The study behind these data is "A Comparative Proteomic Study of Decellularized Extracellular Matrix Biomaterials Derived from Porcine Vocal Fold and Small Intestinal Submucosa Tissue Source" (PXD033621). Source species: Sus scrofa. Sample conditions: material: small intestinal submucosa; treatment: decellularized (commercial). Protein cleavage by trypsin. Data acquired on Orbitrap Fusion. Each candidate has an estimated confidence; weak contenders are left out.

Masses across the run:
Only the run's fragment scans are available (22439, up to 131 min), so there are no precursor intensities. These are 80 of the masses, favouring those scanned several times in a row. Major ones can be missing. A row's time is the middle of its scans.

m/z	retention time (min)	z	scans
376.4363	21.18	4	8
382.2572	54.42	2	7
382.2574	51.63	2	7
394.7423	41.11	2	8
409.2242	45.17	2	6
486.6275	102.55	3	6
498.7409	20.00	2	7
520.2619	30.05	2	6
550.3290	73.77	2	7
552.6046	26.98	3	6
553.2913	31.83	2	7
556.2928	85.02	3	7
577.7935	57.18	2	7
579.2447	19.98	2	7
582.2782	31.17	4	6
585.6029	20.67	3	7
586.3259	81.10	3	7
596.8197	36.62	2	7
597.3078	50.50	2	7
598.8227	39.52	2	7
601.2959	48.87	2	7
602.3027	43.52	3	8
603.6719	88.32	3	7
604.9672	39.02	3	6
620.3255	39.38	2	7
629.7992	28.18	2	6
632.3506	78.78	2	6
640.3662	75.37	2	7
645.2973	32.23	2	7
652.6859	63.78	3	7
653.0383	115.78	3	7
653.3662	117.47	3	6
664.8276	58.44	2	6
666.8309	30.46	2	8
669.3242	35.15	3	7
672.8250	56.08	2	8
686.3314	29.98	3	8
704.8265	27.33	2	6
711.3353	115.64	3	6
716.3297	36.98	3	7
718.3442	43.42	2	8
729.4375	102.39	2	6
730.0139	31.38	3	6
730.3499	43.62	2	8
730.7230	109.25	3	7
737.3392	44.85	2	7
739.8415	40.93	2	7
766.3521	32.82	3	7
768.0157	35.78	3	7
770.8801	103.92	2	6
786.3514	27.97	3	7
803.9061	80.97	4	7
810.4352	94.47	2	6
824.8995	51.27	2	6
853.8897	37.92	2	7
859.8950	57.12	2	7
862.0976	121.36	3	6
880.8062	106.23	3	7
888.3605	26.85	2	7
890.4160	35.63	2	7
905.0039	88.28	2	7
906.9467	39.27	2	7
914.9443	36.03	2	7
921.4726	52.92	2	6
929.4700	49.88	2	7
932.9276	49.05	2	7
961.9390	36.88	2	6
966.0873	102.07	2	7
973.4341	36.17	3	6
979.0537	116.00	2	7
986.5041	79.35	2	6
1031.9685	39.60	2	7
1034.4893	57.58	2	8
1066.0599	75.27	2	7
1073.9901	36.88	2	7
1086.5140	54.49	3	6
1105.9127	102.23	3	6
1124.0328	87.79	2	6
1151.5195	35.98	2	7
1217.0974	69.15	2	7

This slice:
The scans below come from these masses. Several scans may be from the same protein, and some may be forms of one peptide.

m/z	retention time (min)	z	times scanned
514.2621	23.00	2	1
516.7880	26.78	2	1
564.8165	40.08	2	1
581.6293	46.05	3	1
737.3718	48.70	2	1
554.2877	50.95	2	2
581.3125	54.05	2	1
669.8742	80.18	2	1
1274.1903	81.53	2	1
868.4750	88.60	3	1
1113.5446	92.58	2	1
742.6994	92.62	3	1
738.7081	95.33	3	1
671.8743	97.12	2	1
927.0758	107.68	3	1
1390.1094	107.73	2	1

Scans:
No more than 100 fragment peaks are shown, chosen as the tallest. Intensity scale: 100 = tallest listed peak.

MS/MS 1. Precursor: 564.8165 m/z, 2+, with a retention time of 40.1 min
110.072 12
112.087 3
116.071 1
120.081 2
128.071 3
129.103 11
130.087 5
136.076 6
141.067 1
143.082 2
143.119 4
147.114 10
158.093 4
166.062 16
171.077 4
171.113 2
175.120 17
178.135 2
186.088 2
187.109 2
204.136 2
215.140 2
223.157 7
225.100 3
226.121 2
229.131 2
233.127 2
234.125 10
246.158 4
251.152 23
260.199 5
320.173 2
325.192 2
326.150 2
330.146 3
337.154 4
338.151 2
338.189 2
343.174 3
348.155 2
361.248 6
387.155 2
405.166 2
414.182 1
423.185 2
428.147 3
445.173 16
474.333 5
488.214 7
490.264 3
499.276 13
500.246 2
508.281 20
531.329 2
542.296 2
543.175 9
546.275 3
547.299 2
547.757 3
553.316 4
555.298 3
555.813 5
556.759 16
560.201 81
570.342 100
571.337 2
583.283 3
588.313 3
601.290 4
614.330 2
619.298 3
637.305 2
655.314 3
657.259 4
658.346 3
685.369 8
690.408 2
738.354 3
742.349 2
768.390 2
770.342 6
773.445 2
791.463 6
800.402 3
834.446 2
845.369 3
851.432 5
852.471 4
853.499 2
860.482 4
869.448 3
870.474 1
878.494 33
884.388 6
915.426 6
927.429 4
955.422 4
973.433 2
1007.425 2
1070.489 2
Best match: IHSTTDLTLK
Match confidence: almost certain
Protein: Heat shock protein family A (Hsp70) member 12B (HSPA12B, A0A8D2CCV7)
Assigned peaks: 110.072 immonium H, 129.103 y1-H2O, 130.087 y1-NH3, 147.114 y1, 223.157 a2, 251.152 b2, 260.199 y2, 320.173 b3-H2O, 326.150 int. HST, 338.189 b3, 361.248 y3, 405.166 int. STTD, 474.333 y4, 499.276 y9-H2O^2, 508.281 y9^2, 555.813 prec-H2O^2, 637.305 b6-H2O, 655.314 b6, 690.408 y6, 768.390 b7, 773.445 y7-H2O, 791.463 y7, 851.432 b8-H2O, 860.482 y8-H2O, 869.448 b8, 878.494 y8

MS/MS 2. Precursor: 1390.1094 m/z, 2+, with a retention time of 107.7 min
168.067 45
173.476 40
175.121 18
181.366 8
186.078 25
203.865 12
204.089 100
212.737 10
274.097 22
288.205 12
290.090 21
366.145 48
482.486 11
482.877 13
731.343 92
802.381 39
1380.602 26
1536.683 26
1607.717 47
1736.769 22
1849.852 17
Best match: FGQDFSTFLEAGVEM[Dioxidation]ASQAPSQEDR
Match confidence: about even
Protein: Talin 1 (TLN1, A0A8D0MJU2), if the peptide is right
Assigned peaks: 175.121 y1, 731.343 y6, 802.381 y7, 1380.602 y12, 1536.683 y14, 1607.717 y15, 1736.769 y16, 1849.852 y17

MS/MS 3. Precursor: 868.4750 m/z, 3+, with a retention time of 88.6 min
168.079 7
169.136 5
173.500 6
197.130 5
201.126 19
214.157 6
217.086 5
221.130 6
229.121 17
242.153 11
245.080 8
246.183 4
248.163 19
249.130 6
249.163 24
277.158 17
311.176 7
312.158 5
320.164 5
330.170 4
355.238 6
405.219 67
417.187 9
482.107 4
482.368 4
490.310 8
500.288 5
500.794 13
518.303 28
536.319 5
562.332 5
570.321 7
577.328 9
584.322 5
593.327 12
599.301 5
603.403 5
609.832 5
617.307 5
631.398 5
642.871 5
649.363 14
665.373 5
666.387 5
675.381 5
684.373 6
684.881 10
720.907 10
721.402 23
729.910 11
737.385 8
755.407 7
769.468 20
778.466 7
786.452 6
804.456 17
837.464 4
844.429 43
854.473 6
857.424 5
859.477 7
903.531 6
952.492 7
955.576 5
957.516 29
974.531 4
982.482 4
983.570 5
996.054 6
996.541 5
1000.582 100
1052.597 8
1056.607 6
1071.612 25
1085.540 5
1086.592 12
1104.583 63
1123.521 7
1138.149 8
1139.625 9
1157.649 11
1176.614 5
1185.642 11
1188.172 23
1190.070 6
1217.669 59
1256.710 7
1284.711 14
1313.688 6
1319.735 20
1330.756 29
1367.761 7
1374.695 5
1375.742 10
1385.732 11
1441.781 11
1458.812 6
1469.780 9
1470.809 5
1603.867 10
Best match: VETGILRP[Oxidation]GM[Oxidation]VVTFAPVNITTEVK
Match confidence: more likely than not
Protein: a variant or close relative of Elongation factor 1-alpha (A0A8D1FLJ0), if the peptide is right
Assigned peaks: 201.126 a2, 229.121 b2, 246.183 y2, 311.176 int. PVN, 312.158 b3-H2O, 320.164 int. TFA, 330.170 b3, 417.187 int. P[Oxidation]GM[Oxidation]V, 500.794 y9^2, 536.319 y10^2, 577.328 y5, 584.322 b11-H2O^2, 593.327 b11^2, 617.307 int. P[Oxidation]GM[Oxidation]VVT, 642.871 b12^2, 684.373 b13-H2O^2, 684.881 b13-NH3^2, 769.468 b7, 786.452 y7-H2O, 804.456 y7, 903.531 y8, 957.516 b18^2, 983.570 y9-NH3, 996.054 y18^2, 1000.582 y9, 1052.597 y19^2, 1071.612 y10, 1086.592 b10, 1157.649 a11, 1185.642 b11, 1188.172 y22^2, 1284.711 b12, 1319.735 y12, 1367.761 b13-H2O, 1603.867 b15

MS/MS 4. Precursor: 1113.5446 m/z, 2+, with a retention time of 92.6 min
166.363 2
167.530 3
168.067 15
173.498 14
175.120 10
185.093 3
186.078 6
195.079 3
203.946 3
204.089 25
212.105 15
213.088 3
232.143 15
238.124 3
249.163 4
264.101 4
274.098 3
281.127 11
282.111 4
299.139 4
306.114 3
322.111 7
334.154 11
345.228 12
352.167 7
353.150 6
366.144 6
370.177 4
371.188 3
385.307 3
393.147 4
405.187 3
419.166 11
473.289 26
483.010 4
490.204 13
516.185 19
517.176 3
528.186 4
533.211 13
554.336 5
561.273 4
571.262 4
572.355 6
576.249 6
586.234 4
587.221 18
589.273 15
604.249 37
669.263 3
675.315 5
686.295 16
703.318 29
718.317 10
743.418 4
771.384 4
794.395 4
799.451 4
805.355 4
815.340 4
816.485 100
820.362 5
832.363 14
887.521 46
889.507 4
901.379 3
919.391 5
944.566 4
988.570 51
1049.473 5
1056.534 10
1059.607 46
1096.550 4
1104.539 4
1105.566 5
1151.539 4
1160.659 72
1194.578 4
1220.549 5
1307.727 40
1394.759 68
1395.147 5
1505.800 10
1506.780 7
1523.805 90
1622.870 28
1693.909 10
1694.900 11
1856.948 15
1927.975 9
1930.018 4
Best match: NPSAM[Dioxidation]AVESFTATAPFVQIGR
Match confidence: highly likely
Protein: Transmembrane protein 43 (TMEM43, A0A481D3P3)
Assigned peaks: 175.120 y1, 185.093 int. PS, 195.079 b2-NH3, 212.105 b2, 232.143 y2, 281.127 b3-H2O, 282.111 b3-NH3, 299.139 b3, 306.114 int. AM[Dioxidation]A, 322.111 int. SAM[Dioxidation], 345.228 y3, 352.167 b4-H2O, 353.150 b4-NH3, 370.177 b4, 393.147 int. SAM[Dioxidation]A, 405.187 int. AM[Dioxidation]AV, 419.166 int. PSAM[Dioxidation], 473.289 y4, 490.204 int. PSAM[Dioxidation]A, 516.185 b5-NH3, 533.211 b5, 572.355 y5, 576.249 a6, 586.234 b6-H2O, 587.221 b6-NH3, 589.273 int. PSAM[Dioxidation]AV, 604.249 b6, 686.295 b7-NH3, 703.318 b7, 799.451 y7-NH3, 815.340 b8-NH3, 816.485 y7, 832.363 b8, 887.521 y8, 901.379 b9-H2O, 919.391 b9, 988.570 y9, 1056.534 y20^2, 1059.607 y10, 1160.659 y11, 1220.549 b12-H2O, 1307.727 y12, 1394.759 y13, 1505.800 y14-H2O, 1506.780 y14-NH3, 1523.805 y14, 1622.870 y15, 1693.909 y16, 1694.900 y16 M+1, 1856.948 y17, 1927.975 y18

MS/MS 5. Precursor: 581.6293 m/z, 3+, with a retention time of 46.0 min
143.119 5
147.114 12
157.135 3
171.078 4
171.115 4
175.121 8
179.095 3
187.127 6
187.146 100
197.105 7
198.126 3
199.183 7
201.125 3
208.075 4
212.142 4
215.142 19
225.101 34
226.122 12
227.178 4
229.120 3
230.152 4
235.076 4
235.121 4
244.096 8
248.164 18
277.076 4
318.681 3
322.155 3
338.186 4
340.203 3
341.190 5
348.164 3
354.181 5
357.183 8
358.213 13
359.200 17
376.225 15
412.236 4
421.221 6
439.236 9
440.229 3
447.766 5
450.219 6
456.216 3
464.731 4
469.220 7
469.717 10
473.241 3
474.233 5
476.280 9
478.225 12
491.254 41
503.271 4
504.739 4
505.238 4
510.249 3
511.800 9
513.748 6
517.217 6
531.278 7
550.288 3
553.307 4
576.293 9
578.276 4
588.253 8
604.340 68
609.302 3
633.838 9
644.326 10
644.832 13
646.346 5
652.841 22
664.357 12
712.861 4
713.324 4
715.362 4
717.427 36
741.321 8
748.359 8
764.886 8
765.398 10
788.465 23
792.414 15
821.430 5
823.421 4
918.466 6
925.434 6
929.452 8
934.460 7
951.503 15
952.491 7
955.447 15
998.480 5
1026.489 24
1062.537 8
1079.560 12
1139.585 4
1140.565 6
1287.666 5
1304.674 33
Best match: TLSHPQQM[Dioxidation]ALLDQTK
Match confidence: highly likely
Protein: Talin 1 (TLN1, A0A8D0MJU2)
Assigned peaks: 147.114 y1, 187.146 a2, 197.105 int. SH-CO, 198.126 int. PQ-CO, 199.183 int. LL-CO, 201.125 int. LS, 215.142 b2, 225.101 int. SH, 226.122 int. PQ, 227.178 int. LL, 229.120 int. LD, 230.152 y2-H2O, 235.076 int. M[Dioxidation]A, 235.121 int. HP, 244.096 int. DQ, 248.164 y2, 322.155 int. SHP, 338.186 int. LSH, 348.164 int. M[Dioxidation]AL, 354.181 int. PQQ, 357.183 int. LDQ, 358.213 y3-H2O, 359.200 y3-NH3, 376.225 y3, 421.221 b4-H2O, 439.236 b4, 450.219 int. SHPQ, 469.220 b8-H2O^2, 469.717 b8-NH3^2, 473.241 y4-H2O, 478.225 b8^2, 491.254 y4, 504.739 b9-H2O^2, 505.238 b9-NH3^2, 513.748 b9^2, 517.217 int. PQQM[Dioxidation], 531.278 y9-H2O^2, 588.253 int. PQQM[Dioxidation]A, 604.340 y5, 644.326 y11-NH3^2, 644.832 y11-NH3^2 M+1, 646.346 b6-H2O, 652.841 y11^2, 664.357 b6, 712.861 y12-NH3^2, 717.427 y6, 764.886 y13^2, 788.465 y7, 792.414 b7, 821.430 y14^2, 934.460 y8-NH3, 951.503 y8, 955.447 b8, 1026.489 b9, 1062.537 y9-NH3, 1079.560 y9, 1304.674 y11

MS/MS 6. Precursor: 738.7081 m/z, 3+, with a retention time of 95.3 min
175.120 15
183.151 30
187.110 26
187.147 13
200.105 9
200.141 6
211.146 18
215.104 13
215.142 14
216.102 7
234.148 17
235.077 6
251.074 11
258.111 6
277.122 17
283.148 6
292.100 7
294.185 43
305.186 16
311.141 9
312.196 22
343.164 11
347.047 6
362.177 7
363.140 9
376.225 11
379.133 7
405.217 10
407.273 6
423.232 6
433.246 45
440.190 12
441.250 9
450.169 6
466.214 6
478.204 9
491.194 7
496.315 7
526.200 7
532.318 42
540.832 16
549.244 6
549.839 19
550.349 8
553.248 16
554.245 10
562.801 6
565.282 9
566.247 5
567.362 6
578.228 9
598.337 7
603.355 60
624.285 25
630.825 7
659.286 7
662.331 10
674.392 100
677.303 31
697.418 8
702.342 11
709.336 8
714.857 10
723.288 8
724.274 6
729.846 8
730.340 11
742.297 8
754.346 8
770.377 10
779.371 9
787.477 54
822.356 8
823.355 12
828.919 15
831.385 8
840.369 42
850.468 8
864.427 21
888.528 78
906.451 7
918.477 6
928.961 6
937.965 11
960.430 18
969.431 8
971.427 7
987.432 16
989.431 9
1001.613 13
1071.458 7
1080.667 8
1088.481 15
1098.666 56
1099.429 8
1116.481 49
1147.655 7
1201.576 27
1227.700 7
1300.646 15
Best match: VSQM[Dioxidation]AQYFEPLTLAAVGAASK
Match confidence: highly likely
Protein: Talin 1 (TLN1, A0A8D0MJU2)
Assigned peaks: 183.151 int. PL-CO, 187.110 b2, 187.147 int. LT-CO, 200.105 int. AQ, 211.146 int. PL, 215.142 int. LT, 216.102 int. SQ, 234.148 y2, 235.077 int. M[Dioxidation]A, 277.122 int. FE, 283.148 int. YF-CO, 292.100 int. QM[Dioxidation], 294.185 int. PLT-H2O, 305.186 y3, 311.141 int. YF, 312.196 int. PLT, 363.140 int. QM[Dioxidation]A, 376.225 y4, 379.133 int. SQM[Dioxidation], 433.246 y5, 440.190 int. YFE, 450.169 int. SQM[Dioxidation]A, 478.204 b4, 526.200 int. M[Dioxidation]AQY, 532.318 y6, 540.832 y12-H2O^2, 549.244 b5, 549.839 y12^2, 567.362 int. PLTLAA, 603.355 y7, 659.286 b6-H2O, 674.392 y8, 677.303 b6, 787.477 y9, 822.356 b7-H2O, 840.369 b7, 888.528 y10, 969.431 b8-H2O, 987.432 b8, 1001.613 y11, 1080.667 y12-H2O, 1088.481 a9, 1098.666 y12, 1116.481 b9, 1227.700 y13

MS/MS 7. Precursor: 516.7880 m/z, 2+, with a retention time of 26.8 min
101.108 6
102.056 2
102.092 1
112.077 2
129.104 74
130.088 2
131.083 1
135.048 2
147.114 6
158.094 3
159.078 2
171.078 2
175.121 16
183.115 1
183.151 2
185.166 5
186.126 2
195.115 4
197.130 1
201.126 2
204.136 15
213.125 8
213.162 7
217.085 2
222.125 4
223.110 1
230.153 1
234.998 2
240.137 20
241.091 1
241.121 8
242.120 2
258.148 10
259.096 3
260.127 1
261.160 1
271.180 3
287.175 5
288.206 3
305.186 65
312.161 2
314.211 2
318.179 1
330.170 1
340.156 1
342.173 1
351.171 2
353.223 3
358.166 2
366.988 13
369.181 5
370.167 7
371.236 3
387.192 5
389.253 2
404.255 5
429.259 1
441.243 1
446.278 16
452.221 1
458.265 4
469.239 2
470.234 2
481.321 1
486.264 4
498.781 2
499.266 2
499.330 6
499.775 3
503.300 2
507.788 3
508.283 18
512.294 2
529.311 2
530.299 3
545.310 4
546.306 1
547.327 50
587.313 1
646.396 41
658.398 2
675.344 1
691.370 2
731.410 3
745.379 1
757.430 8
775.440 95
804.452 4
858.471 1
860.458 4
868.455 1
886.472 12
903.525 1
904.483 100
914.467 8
Best match: KEEVTGTLR
Match confidence: almost certain
Protein: Talin 1 (TLN1, A0A8D0MJU2)
Assigned peaks: 101.108 a1, 102.056 immonium E, 131.083 int. TG-CO, 158.094 y1-NH3, 159.078 int. TG, 175.121 y1, 183.115 int. VT-H2O, 201.126 int. VT, 230.153 a2, 240.137 b2-H2O, 241.121 b2-NH3, 258.148 b2, 259.096 int. EE, 260.127 int. TGT, 271.180 y2-NH3, 288.206 y2, 312.161 int. EVT-H2O, 330.170 int. EVT, 340.156 int. EEV-H2O, 358.166 int. EEV, 369.181 b3-H2O, 370.167 b3-NH3, 387.192 b3, 389.253 y3, 446.278 y4, 458.265 a4, 469.239 b4-NH3, 486.264 b4, 507.788 prec-H2O^2, 508.283 prec-NH3^2, 529.311 y5-H2O, 530.299 y5-NH3, 547.327 y5, 587.313 b5, 646.396 y6, 745.379 b7, 757.430 y7-H2O, 775.440 y7, 858.471 b8, 886.472 y8-H2O, 904.483 y8

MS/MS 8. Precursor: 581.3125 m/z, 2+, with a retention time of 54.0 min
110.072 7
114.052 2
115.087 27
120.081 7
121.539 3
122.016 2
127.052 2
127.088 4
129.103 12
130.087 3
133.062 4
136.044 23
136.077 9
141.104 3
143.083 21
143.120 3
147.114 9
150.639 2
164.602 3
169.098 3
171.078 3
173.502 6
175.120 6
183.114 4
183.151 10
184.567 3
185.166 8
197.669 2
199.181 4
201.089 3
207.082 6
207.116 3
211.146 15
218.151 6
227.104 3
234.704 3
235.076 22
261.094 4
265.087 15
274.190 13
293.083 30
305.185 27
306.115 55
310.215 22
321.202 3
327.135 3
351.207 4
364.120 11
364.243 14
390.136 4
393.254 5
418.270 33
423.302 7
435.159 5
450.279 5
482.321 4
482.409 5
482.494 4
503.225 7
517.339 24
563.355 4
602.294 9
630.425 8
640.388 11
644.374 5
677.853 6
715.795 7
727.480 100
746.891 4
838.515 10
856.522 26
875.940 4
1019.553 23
Best match: AAM[Dioxidation]EPIVISAK
Match confidence: highly likely
Protein: Talin 1 (TLN1, A0A8D0MJU2)
Assigned peaks: 115.087 a2, 129.103 y1-H2O, 130.087 y1-NH3, 143.083 b2, 147.114 y1, 183.151 int. PI-CO, 207.082 int. AM[Dioxidation]-CO, 211.146 int. PI, 218.151 y2, 227.104 int. EP, 235.076 int. AM[Dioxidation], 265.087 int. M[Dioxidation]E-CO, 293.083 int. M[Dioxidation]E, 305.185 y3, 306.115 b3, 310.215 int. PIV, 364.120 int. AM[Dioxidation]E, 364.243 y7^2, 390.136 int. M[Dioxidation]EP, 418.270 y4, 423.302 int. PIVI, 435.159 b4, 503.225 int. M[Dioxidation]EPI, 517.339 y5, 630.425 y6, 727.480 y7, 838.515 y8-H2O, 856.522 y8, 1019.553 y9

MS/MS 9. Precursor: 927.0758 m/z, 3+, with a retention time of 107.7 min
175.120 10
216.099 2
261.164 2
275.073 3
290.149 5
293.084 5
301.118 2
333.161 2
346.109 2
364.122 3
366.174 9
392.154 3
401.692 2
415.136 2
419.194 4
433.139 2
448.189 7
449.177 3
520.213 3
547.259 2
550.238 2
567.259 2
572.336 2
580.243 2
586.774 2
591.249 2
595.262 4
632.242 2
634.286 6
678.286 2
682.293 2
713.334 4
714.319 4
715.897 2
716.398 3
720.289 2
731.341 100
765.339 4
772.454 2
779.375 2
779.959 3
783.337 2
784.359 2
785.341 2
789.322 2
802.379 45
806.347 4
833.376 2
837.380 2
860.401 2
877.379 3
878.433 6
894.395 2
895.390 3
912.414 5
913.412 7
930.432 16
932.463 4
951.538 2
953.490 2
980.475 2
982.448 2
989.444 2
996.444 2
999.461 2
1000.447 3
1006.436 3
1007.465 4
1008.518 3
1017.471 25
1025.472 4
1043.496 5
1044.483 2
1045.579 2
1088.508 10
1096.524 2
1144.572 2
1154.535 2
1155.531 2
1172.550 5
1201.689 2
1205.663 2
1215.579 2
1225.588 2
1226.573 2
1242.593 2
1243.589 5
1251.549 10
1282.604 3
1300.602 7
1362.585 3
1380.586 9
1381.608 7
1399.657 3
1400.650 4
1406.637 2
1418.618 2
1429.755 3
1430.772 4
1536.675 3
Best match: FGQDFSTFLEAGVEM[Dioxidation]ASQAPSQEDR
Match confidence: highly likely
Protein: Talin 1 (TLN1, A0A8D0MJU2)
Assigned peaks: 175.120 y1, 216.099 int. SQ, 261.164 int. FL, 275.073 int. EM[Dioxidation]-H2O, 290.149 y2, 293.084 int. EM[Dioxidation], 301.118 int. GQD, 333.161 b3, 346.109 int. EM[Dioxidation]A-H2O, 364.122 int. EM[Dioxidation]A, 366.174 y6^2, 392.154 int. VEM[Dioxidation], 401.692 y7^2, 419.194 y3, 448.189 b4, 449.177 int. GVEM[Dioxidation], 547.259 y4, 567.259 a5, 595.262 b5, 634.286 y5, 682.293 b6, 713.334 y6-H2O, 714.319 y6-NH3, 731.341 y6, 783.337 b7, 802.379 y7, 913.412 y8-NH3, 930.432 y8, 999.461 y9-H2O, 1000.447 y9-NH3, 1017.471 y9, 1043.496 b9, 1088.508 y10, 1154.535 b10-H2O, 1155.531 b10-H2O M+1, 1172.550 b10, 1215.579 a11, 1243.589 b11, 1251.549 y11, 1300.602 b12, 1362.585 y12-H2O, 1380.586 y12, 1399.657 b13, 1400.650 b13 M+1, 1536.675 y14

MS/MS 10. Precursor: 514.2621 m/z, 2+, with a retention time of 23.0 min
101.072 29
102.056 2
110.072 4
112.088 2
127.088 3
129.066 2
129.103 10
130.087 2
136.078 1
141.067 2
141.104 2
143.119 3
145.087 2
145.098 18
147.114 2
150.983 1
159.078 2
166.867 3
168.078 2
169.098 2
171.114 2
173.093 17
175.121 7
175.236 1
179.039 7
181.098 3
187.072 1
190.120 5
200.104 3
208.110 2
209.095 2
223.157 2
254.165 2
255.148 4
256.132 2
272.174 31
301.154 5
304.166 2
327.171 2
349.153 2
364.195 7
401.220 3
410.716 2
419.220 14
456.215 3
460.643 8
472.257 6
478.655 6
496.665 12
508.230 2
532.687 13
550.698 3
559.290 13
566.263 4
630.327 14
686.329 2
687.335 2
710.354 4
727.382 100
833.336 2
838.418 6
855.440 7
Best match: TAQPASAEPR
Match confidence: almost certain
Protein: Talin 1 (TLN1, A0A8D0MJU2)
Assigned peaks: 101.072 immonium Q, 102.056 immonium E, 112.088 immonium R-NH3, 141.067 int. AS-H2O, 141.104 int. PA-CO, 145.098 a2, 159.078 int. AS, 169.098 int. PA, 173.093 b2, 175.121 y1, 200.104 int. AQ, 254.165 y2-H2O, 255.148 y2-NH3, 256.132 int. PAS, 272.174 y2, 301.154 b3, 327.171 int. PASA, 364.195 y7^2, 401.220 y3, 419.220 y8-H2O^2, 456.215 int. PASAE, 472.257 y4, 559.290 y5, 630.327 y6, 710.354 y7-NH3, 727.382 y7, 838.418 y8-NH3, 855.440 y8

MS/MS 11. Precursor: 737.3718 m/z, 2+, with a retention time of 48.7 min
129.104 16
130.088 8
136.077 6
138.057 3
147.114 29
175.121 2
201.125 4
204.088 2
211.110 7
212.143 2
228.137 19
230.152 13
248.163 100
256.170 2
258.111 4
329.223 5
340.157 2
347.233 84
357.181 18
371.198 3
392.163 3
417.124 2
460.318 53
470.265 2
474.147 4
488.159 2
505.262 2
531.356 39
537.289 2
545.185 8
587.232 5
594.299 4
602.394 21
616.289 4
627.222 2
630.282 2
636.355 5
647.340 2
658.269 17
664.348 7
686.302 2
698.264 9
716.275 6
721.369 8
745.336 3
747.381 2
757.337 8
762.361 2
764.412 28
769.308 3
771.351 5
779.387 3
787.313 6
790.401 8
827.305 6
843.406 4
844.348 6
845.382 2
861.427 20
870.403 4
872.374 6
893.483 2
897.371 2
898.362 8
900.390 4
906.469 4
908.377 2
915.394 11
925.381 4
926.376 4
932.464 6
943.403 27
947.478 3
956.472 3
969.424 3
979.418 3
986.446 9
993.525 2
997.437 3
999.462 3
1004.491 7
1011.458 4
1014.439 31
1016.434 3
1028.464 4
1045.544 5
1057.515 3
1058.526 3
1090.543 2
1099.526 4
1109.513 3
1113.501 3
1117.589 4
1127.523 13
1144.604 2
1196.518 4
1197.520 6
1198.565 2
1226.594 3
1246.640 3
Best match: VQELGHGC[Trioxidation]AALVTK
Match confidence: highly likely
Protein: Talin 1 (TLN1, A0A8D0MJU2)
Assigned peaks: 129.104 y1-H2O, 130.088 y1-NH3, 147.114 y1, 201.125 int. VT, 211.110 b2-NH3, 228.137 b2, 230.152 y2-H2O, 248.163 y2, 256.170 int. AAL, 258.111 int. QE, 329.223 y3-H2O, 340.157 b3-NH3, 347.233 y3, 357.181 b3, 371.198 int. QEL, 417.124 int. HGC[Trioxidation]A, 460.318 y4, 470.265 b4, 531.356 y5, 602.394 y6, 636.355 a6, 664.348 b6, 721.369 b7, 872.374 b8, 926.376 b9-NH3, 943.403 b9, 947.478 y9, 986.446 a10, 1004.491 y10, 1014.439 b10, 1099.526 a11, 1109.513 b11-H2O, 1117.589 y11, 1127.523 b11, 1226.594 b12

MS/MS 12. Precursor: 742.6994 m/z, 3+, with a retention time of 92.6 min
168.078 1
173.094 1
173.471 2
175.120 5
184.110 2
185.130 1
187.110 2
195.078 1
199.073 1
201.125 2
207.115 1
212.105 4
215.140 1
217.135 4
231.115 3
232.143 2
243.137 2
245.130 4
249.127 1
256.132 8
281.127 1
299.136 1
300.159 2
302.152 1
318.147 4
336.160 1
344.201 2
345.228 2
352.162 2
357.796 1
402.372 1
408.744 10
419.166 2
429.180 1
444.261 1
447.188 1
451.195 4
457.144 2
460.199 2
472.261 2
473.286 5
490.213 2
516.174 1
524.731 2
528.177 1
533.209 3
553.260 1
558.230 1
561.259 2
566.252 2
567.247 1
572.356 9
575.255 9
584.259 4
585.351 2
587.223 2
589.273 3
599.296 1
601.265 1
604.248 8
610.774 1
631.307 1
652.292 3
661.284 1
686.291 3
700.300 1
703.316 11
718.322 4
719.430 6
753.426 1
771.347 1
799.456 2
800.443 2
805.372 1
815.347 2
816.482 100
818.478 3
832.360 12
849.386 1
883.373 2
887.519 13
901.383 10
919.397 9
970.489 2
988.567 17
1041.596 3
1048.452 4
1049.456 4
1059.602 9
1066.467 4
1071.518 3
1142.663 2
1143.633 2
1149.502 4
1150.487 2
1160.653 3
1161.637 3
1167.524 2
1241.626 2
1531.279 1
The same neutral mass as scan 4, at another charge and at about the same time. The peaks in common include scan 4's y3, y4, y5, y7, y8, y9, y10 and y11.
Best match: NPSAM[Dioxidation]AVESFTATAPFVQIGR
Match confidence: highly likely
Protein: Transmembrane protein 43 (TMEM43, A0A481D3P3)
Assigned peaks: 173.094 int. TA, 175.120 y1, 184.110 a2, 195.078 b2-NH3, 212.105 b2, 217.135 int. PF-CO, 231.115 int. FT-H2O, 232.143 y2, 245.130 int. PF, 249.127 int. FT, 256.132 int. PSA, 281.127 b3-H2O, 299.136 b3, 300.159 int. AVE, 318.147 int. SFT-H2O, 336.160 int. SFT, 344.201 int. PFV, 345.228 y3, 352.162 b4-H2O, 408.744 y7^2, 419.166 int. PSAM[Dioxidation], 444.261 y8^2, 472.261 int. PFVQ, 473.286 y4, 516.174 b5-NH3, 533.209 b5, 572.356 y5, 587.223 b6-NH3, 589.273 int. PSAM[Dioxidation]AV, 604.248 b6, 686.291 b7-NH3, 703.316 b7, 719.430 y6, 799.456 y7-NH3, 816.482 y7, 832.360 b8, 887.519 y8, 901.383 b9-H2O, 919.397 b9, 988.567 y9, 1041.596 y10-H2O, 1048.452 b10-H2O, 1049.456 b10-H2O M+1, 1059.602 y10, 1066.467 b10, 1143.633 y11-NH3, 1149.502 b11-H2O, 1150.487 b11-NH3, 1160.653 y11, 1167.524 b11

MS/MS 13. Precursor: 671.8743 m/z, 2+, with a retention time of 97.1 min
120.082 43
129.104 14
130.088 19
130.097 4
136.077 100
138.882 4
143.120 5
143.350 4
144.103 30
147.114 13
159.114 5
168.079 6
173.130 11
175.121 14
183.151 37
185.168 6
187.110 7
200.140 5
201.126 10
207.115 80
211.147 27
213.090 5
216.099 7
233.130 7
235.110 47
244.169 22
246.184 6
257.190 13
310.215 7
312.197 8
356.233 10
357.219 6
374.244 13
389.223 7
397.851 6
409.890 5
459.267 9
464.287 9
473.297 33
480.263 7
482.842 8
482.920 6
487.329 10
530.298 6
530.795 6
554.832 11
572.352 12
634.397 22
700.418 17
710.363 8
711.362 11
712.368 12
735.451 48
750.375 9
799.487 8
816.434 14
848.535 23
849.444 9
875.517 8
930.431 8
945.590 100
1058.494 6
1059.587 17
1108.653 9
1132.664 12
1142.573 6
Best match: SFYPLTFIQVK
Match confidence: almost certain
Protein: Beta-galactosidase (A0A8D1Y4N4)
Assigned peaks: 120.082 immonium F, 129.104 y1-H2O, 130.088 y1-NH3, 136.077 immonium Y, 147.114 y1, 183.151 int. PL-CO, 207.115 a2, 211.147 int. PL, 235.110 b2, 246.184 y2, 312.197 int. PLT, 356.233 y3-H2O, 357.219 y3-NH3, 374.244 y3, 389.223 int. FIQ, 459.267 int. PLTF, 464.287 y8-H2O^2, 473.297 y8^2, 487.329 y4, 554.832 y9^2, 572.352 int. PLTFI, 634.397 y5, 735.451 y6, 848.535 y7, 945.590 y8, 1108.653 y9

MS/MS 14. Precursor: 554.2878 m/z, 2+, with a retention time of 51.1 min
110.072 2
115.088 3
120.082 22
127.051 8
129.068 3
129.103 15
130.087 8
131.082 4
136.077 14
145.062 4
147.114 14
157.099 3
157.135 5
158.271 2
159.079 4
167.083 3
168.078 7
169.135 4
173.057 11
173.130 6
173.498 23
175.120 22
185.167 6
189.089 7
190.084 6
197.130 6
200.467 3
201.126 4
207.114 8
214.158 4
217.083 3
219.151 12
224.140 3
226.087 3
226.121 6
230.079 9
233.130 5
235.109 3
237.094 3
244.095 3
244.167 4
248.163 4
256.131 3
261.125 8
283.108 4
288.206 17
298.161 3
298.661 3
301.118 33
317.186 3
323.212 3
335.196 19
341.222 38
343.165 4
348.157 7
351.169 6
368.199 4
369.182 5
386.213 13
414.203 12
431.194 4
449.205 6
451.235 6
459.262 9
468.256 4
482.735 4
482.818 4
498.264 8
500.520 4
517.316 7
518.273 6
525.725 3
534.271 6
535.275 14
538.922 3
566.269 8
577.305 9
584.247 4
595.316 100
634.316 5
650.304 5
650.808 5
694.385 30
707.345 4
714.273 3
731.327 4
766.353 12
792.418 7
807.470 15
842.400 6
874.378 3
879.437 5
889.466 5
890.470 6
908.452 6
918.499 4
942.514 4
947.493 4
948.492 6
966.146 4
Best match: GDQLVPYSTK
Match confidence: almost certain
Protein: Transmembrane protein 43 (TMEM43, A0A481D3P3)
Assigned peaks: 129.103 y1-H2O, 130.087 y1-NH3, 136.077 immonium Y, 145.062 a2, 147.114 y1, 173.057 b2, 248.163 y2, 283.108 b3-H2O, 298.161 y5^2, 301.118 b3, 317.186 y3-H2O, 335.196 y3, 341.222 int. QLV, 348.157 int. PYS, 414.203 b4, 449.205 int. PYST, 459.262 y8-H2O^2, 498.264 y4, 577.305 y5-H2O, 595.316 y5, 694.385 y6, 807.470 y7, 918.499 y8-NH3

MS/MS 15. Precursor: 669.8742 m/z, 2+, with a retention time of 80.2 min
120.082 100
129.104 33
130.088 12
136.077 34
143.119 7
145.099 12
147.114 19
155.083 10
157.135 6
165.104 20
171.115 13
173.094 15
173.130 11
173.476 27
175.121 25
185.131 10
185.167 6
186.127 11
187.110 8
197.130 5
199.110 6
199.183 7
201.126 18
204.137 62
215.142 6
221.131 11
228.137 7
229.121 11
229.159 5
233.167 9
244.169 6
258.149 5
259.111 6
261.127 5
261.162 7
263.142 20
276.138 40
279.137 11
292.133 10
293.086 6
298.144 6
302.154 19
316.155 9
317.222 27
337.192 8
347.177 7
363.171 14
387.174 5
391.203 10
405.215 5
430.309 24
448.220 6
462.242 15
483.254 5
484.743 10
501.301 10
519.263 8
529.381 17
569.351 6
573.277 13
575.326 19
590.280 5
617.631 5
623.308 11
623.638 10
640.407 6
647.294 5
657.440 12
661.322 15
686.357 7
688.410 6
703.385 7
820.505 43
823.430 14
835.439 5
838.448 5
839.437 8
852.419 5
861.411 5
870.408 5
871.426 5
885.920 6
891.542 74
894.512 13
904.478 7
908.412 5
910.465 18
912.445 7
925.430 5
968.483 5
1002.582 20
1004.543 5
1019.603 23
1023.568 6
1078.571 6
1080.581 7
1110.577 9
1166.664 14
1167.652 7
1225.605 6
Best match: ATFQAYQVLIGK
Match confidence: almost certain
Protein: Annexin (ANXA13, A0A8D1KGY7)
Assigned peaks: 120.082 immonium F, 129.104 y1-H2O, 130.088 y1-NH3, 136.077 immonium Y, 143.119 int. IG-CO, 145.099 a2, 147.114 y1, 155.083 b2-H2O, 171.115 int. IG, 173.094 b2, 186.127 y2-H2O, 187.110 y2-NH3, 204.137 y2, 228.137 int. QV, 276.138 int. FQ, 292.133 int. YQ, 302.154 b3-H2O, 317.222 y3, 347.177 int. FQA, 363.171 int. QAY, 391.203 int. YQV, 430.309 y4, 448.220 b4, 462.242 int. AYQV, 519.263 b5, 529.381 y5, 575.326 y10-NH3^2, 640.407 y6-NH3, 657.440 y6, 820.505 y7, 891.542 y8, 1002.582 y9-NH3, 1004.543 b9-H2O, 1019.603 y9, 1166.664 y10

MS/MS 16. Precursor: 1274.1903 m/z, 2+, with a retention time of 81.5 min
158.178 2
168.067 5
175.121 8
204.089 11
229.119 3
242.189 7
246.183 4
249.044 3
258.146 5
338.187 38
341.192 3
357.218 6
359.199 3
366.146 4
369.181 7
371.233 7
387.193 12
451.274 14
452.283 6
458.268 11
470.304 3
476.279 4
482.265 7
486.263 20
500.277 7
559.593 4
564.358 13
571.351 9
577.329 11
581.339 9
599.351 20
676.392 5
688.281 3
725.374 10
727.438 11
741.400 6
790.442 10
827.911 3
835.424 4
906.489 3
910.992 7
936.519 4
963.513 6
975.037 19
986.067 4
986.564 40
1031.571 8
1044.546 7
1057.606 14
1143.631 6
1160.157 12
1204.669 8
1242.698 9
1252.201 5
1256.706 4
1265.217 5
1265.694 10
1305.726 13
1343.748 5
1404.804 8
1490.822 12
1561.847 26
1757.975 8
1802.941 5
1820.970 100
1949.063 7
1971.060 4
Best match: VETGVLKP[Oxidation]GM[Oxidation]VVTFAPVNVTTEVK
Match confidence: more likely than not
Protein: Elongation factor 1-alpha (A0A8D1FLJ0), if the peptide is right
Assigned peaks: 229.119 b2, 242.189 int. LK, 246.183 y2, 258.146 int. TGV, 357.218 y3-H2O, 359.199 a4, 369.181 b4-H2O, 371.233 int. TGVL, 387.193 b4, 458.268 y4-H2O, 476.279 y4, 486.263 b5, 571.351 a6, 577.329 y5, 581.339 b6-H2O, 599.351 b6, 676.392 y6, 727.438 b7, 790.442 y7, 910.992 y17^2, 936.519 b18^2, 975.037 y18^2, 986.067 b19^2, 986.564 y9, 1031.571 y19^2, 1044.546 b10, 1057.606 y10, 1143.631 b11, 1160.157 y22^2, 1204.669 y11, 1242.698 b12, 1265.217 prec-H2O^2, 1265.694 prec-NH3^2, 1305.726 y12, 1343.748 b13, 1404.804 y13, 1490.822 b14, 1561.847 b15, 1757.975 b17, 1802.941 y17-H2O, 1820.970 y17, 1949.063 y18, 1971.060 b19

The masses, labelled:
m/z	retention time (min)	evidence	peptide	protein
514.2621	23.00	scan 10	TAQPASAEPR	TLN1
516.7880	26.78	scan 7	KEEVTGTLR	TLN1
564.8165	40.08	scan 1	IHSTTDLTLK	HSPA12B
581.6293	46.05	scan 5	TLSHPQQM[Dioxidation]ALLDQTK	TLN1
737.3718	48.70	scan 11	VQELGHGC[Trioxidation]AALVTK	TLN1
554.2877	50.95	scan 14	GDQLVPYSTK	TMEM43
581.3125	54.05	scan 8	AAM[Dioxidation]EPIVISAK	TLN1
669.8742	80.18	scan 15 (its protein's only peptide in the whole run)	ATFQAYQVLIGK	ANXA13 (rests on one peptide)
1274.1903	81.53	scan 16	VETGVLKP[Oxidation]GM[Oxidation]VVTFAPVNVTTEVK (uncertain)	Elongation factor 1-alpha (A0A8D1FLJ0), if the peptide is right
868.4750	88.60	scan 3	VETGILRP[Oxidation]GM[Oxidation]VVTFAPVNITTEVK (uncertain)	a variant or close relative of Elongation factor 1-alpha (A0A8D1FLJ0), if the peptide is right
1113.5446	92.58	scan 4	NPSAM[Dioxidation]AVESFTATAPFVQIGR	TMEM43
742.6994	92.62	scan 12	NPSAM[Dioxidation]AVESFTATAPFVQIGR	TMEM43
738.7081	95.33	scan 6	VSQM[Dioxidation]AQYFEPLTLAAVGAASK	TLN1
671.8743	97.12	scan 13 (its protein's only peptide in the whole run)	SFYPLTFIQVK	Beta-galactosidase (A0A8D1Y4N4) (rests on one peptide)
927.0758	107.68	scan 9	FGQDFSTFLEAGVEM[Dioxidation]ASQAPSQEDR	TLN1
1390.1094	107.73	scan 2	FGQDFSTFLEAGVEM[Dioxidation]ASQAPSQEDR (only a guess)	TLN1, if the peptide is right

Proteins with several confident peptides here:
- Scans 4, 12 and 14: 2 peptides of Transmembrane protein 43 (TMEM43, A0A481D3P3). These scans cover residues 169-189 and 269-278 of its 400 residues.
- Scans 5, 6, 7, 8, 9, 10 and 11: 7 peptides of Talin 1 (TLN1, A0A8D0MJU2). These scans cover residues 138-146, 625-634, 1341-1365, 1661-1671, 1798-1833 and 1987-2000 of its 2608 residues. Scan 2 may belong here too.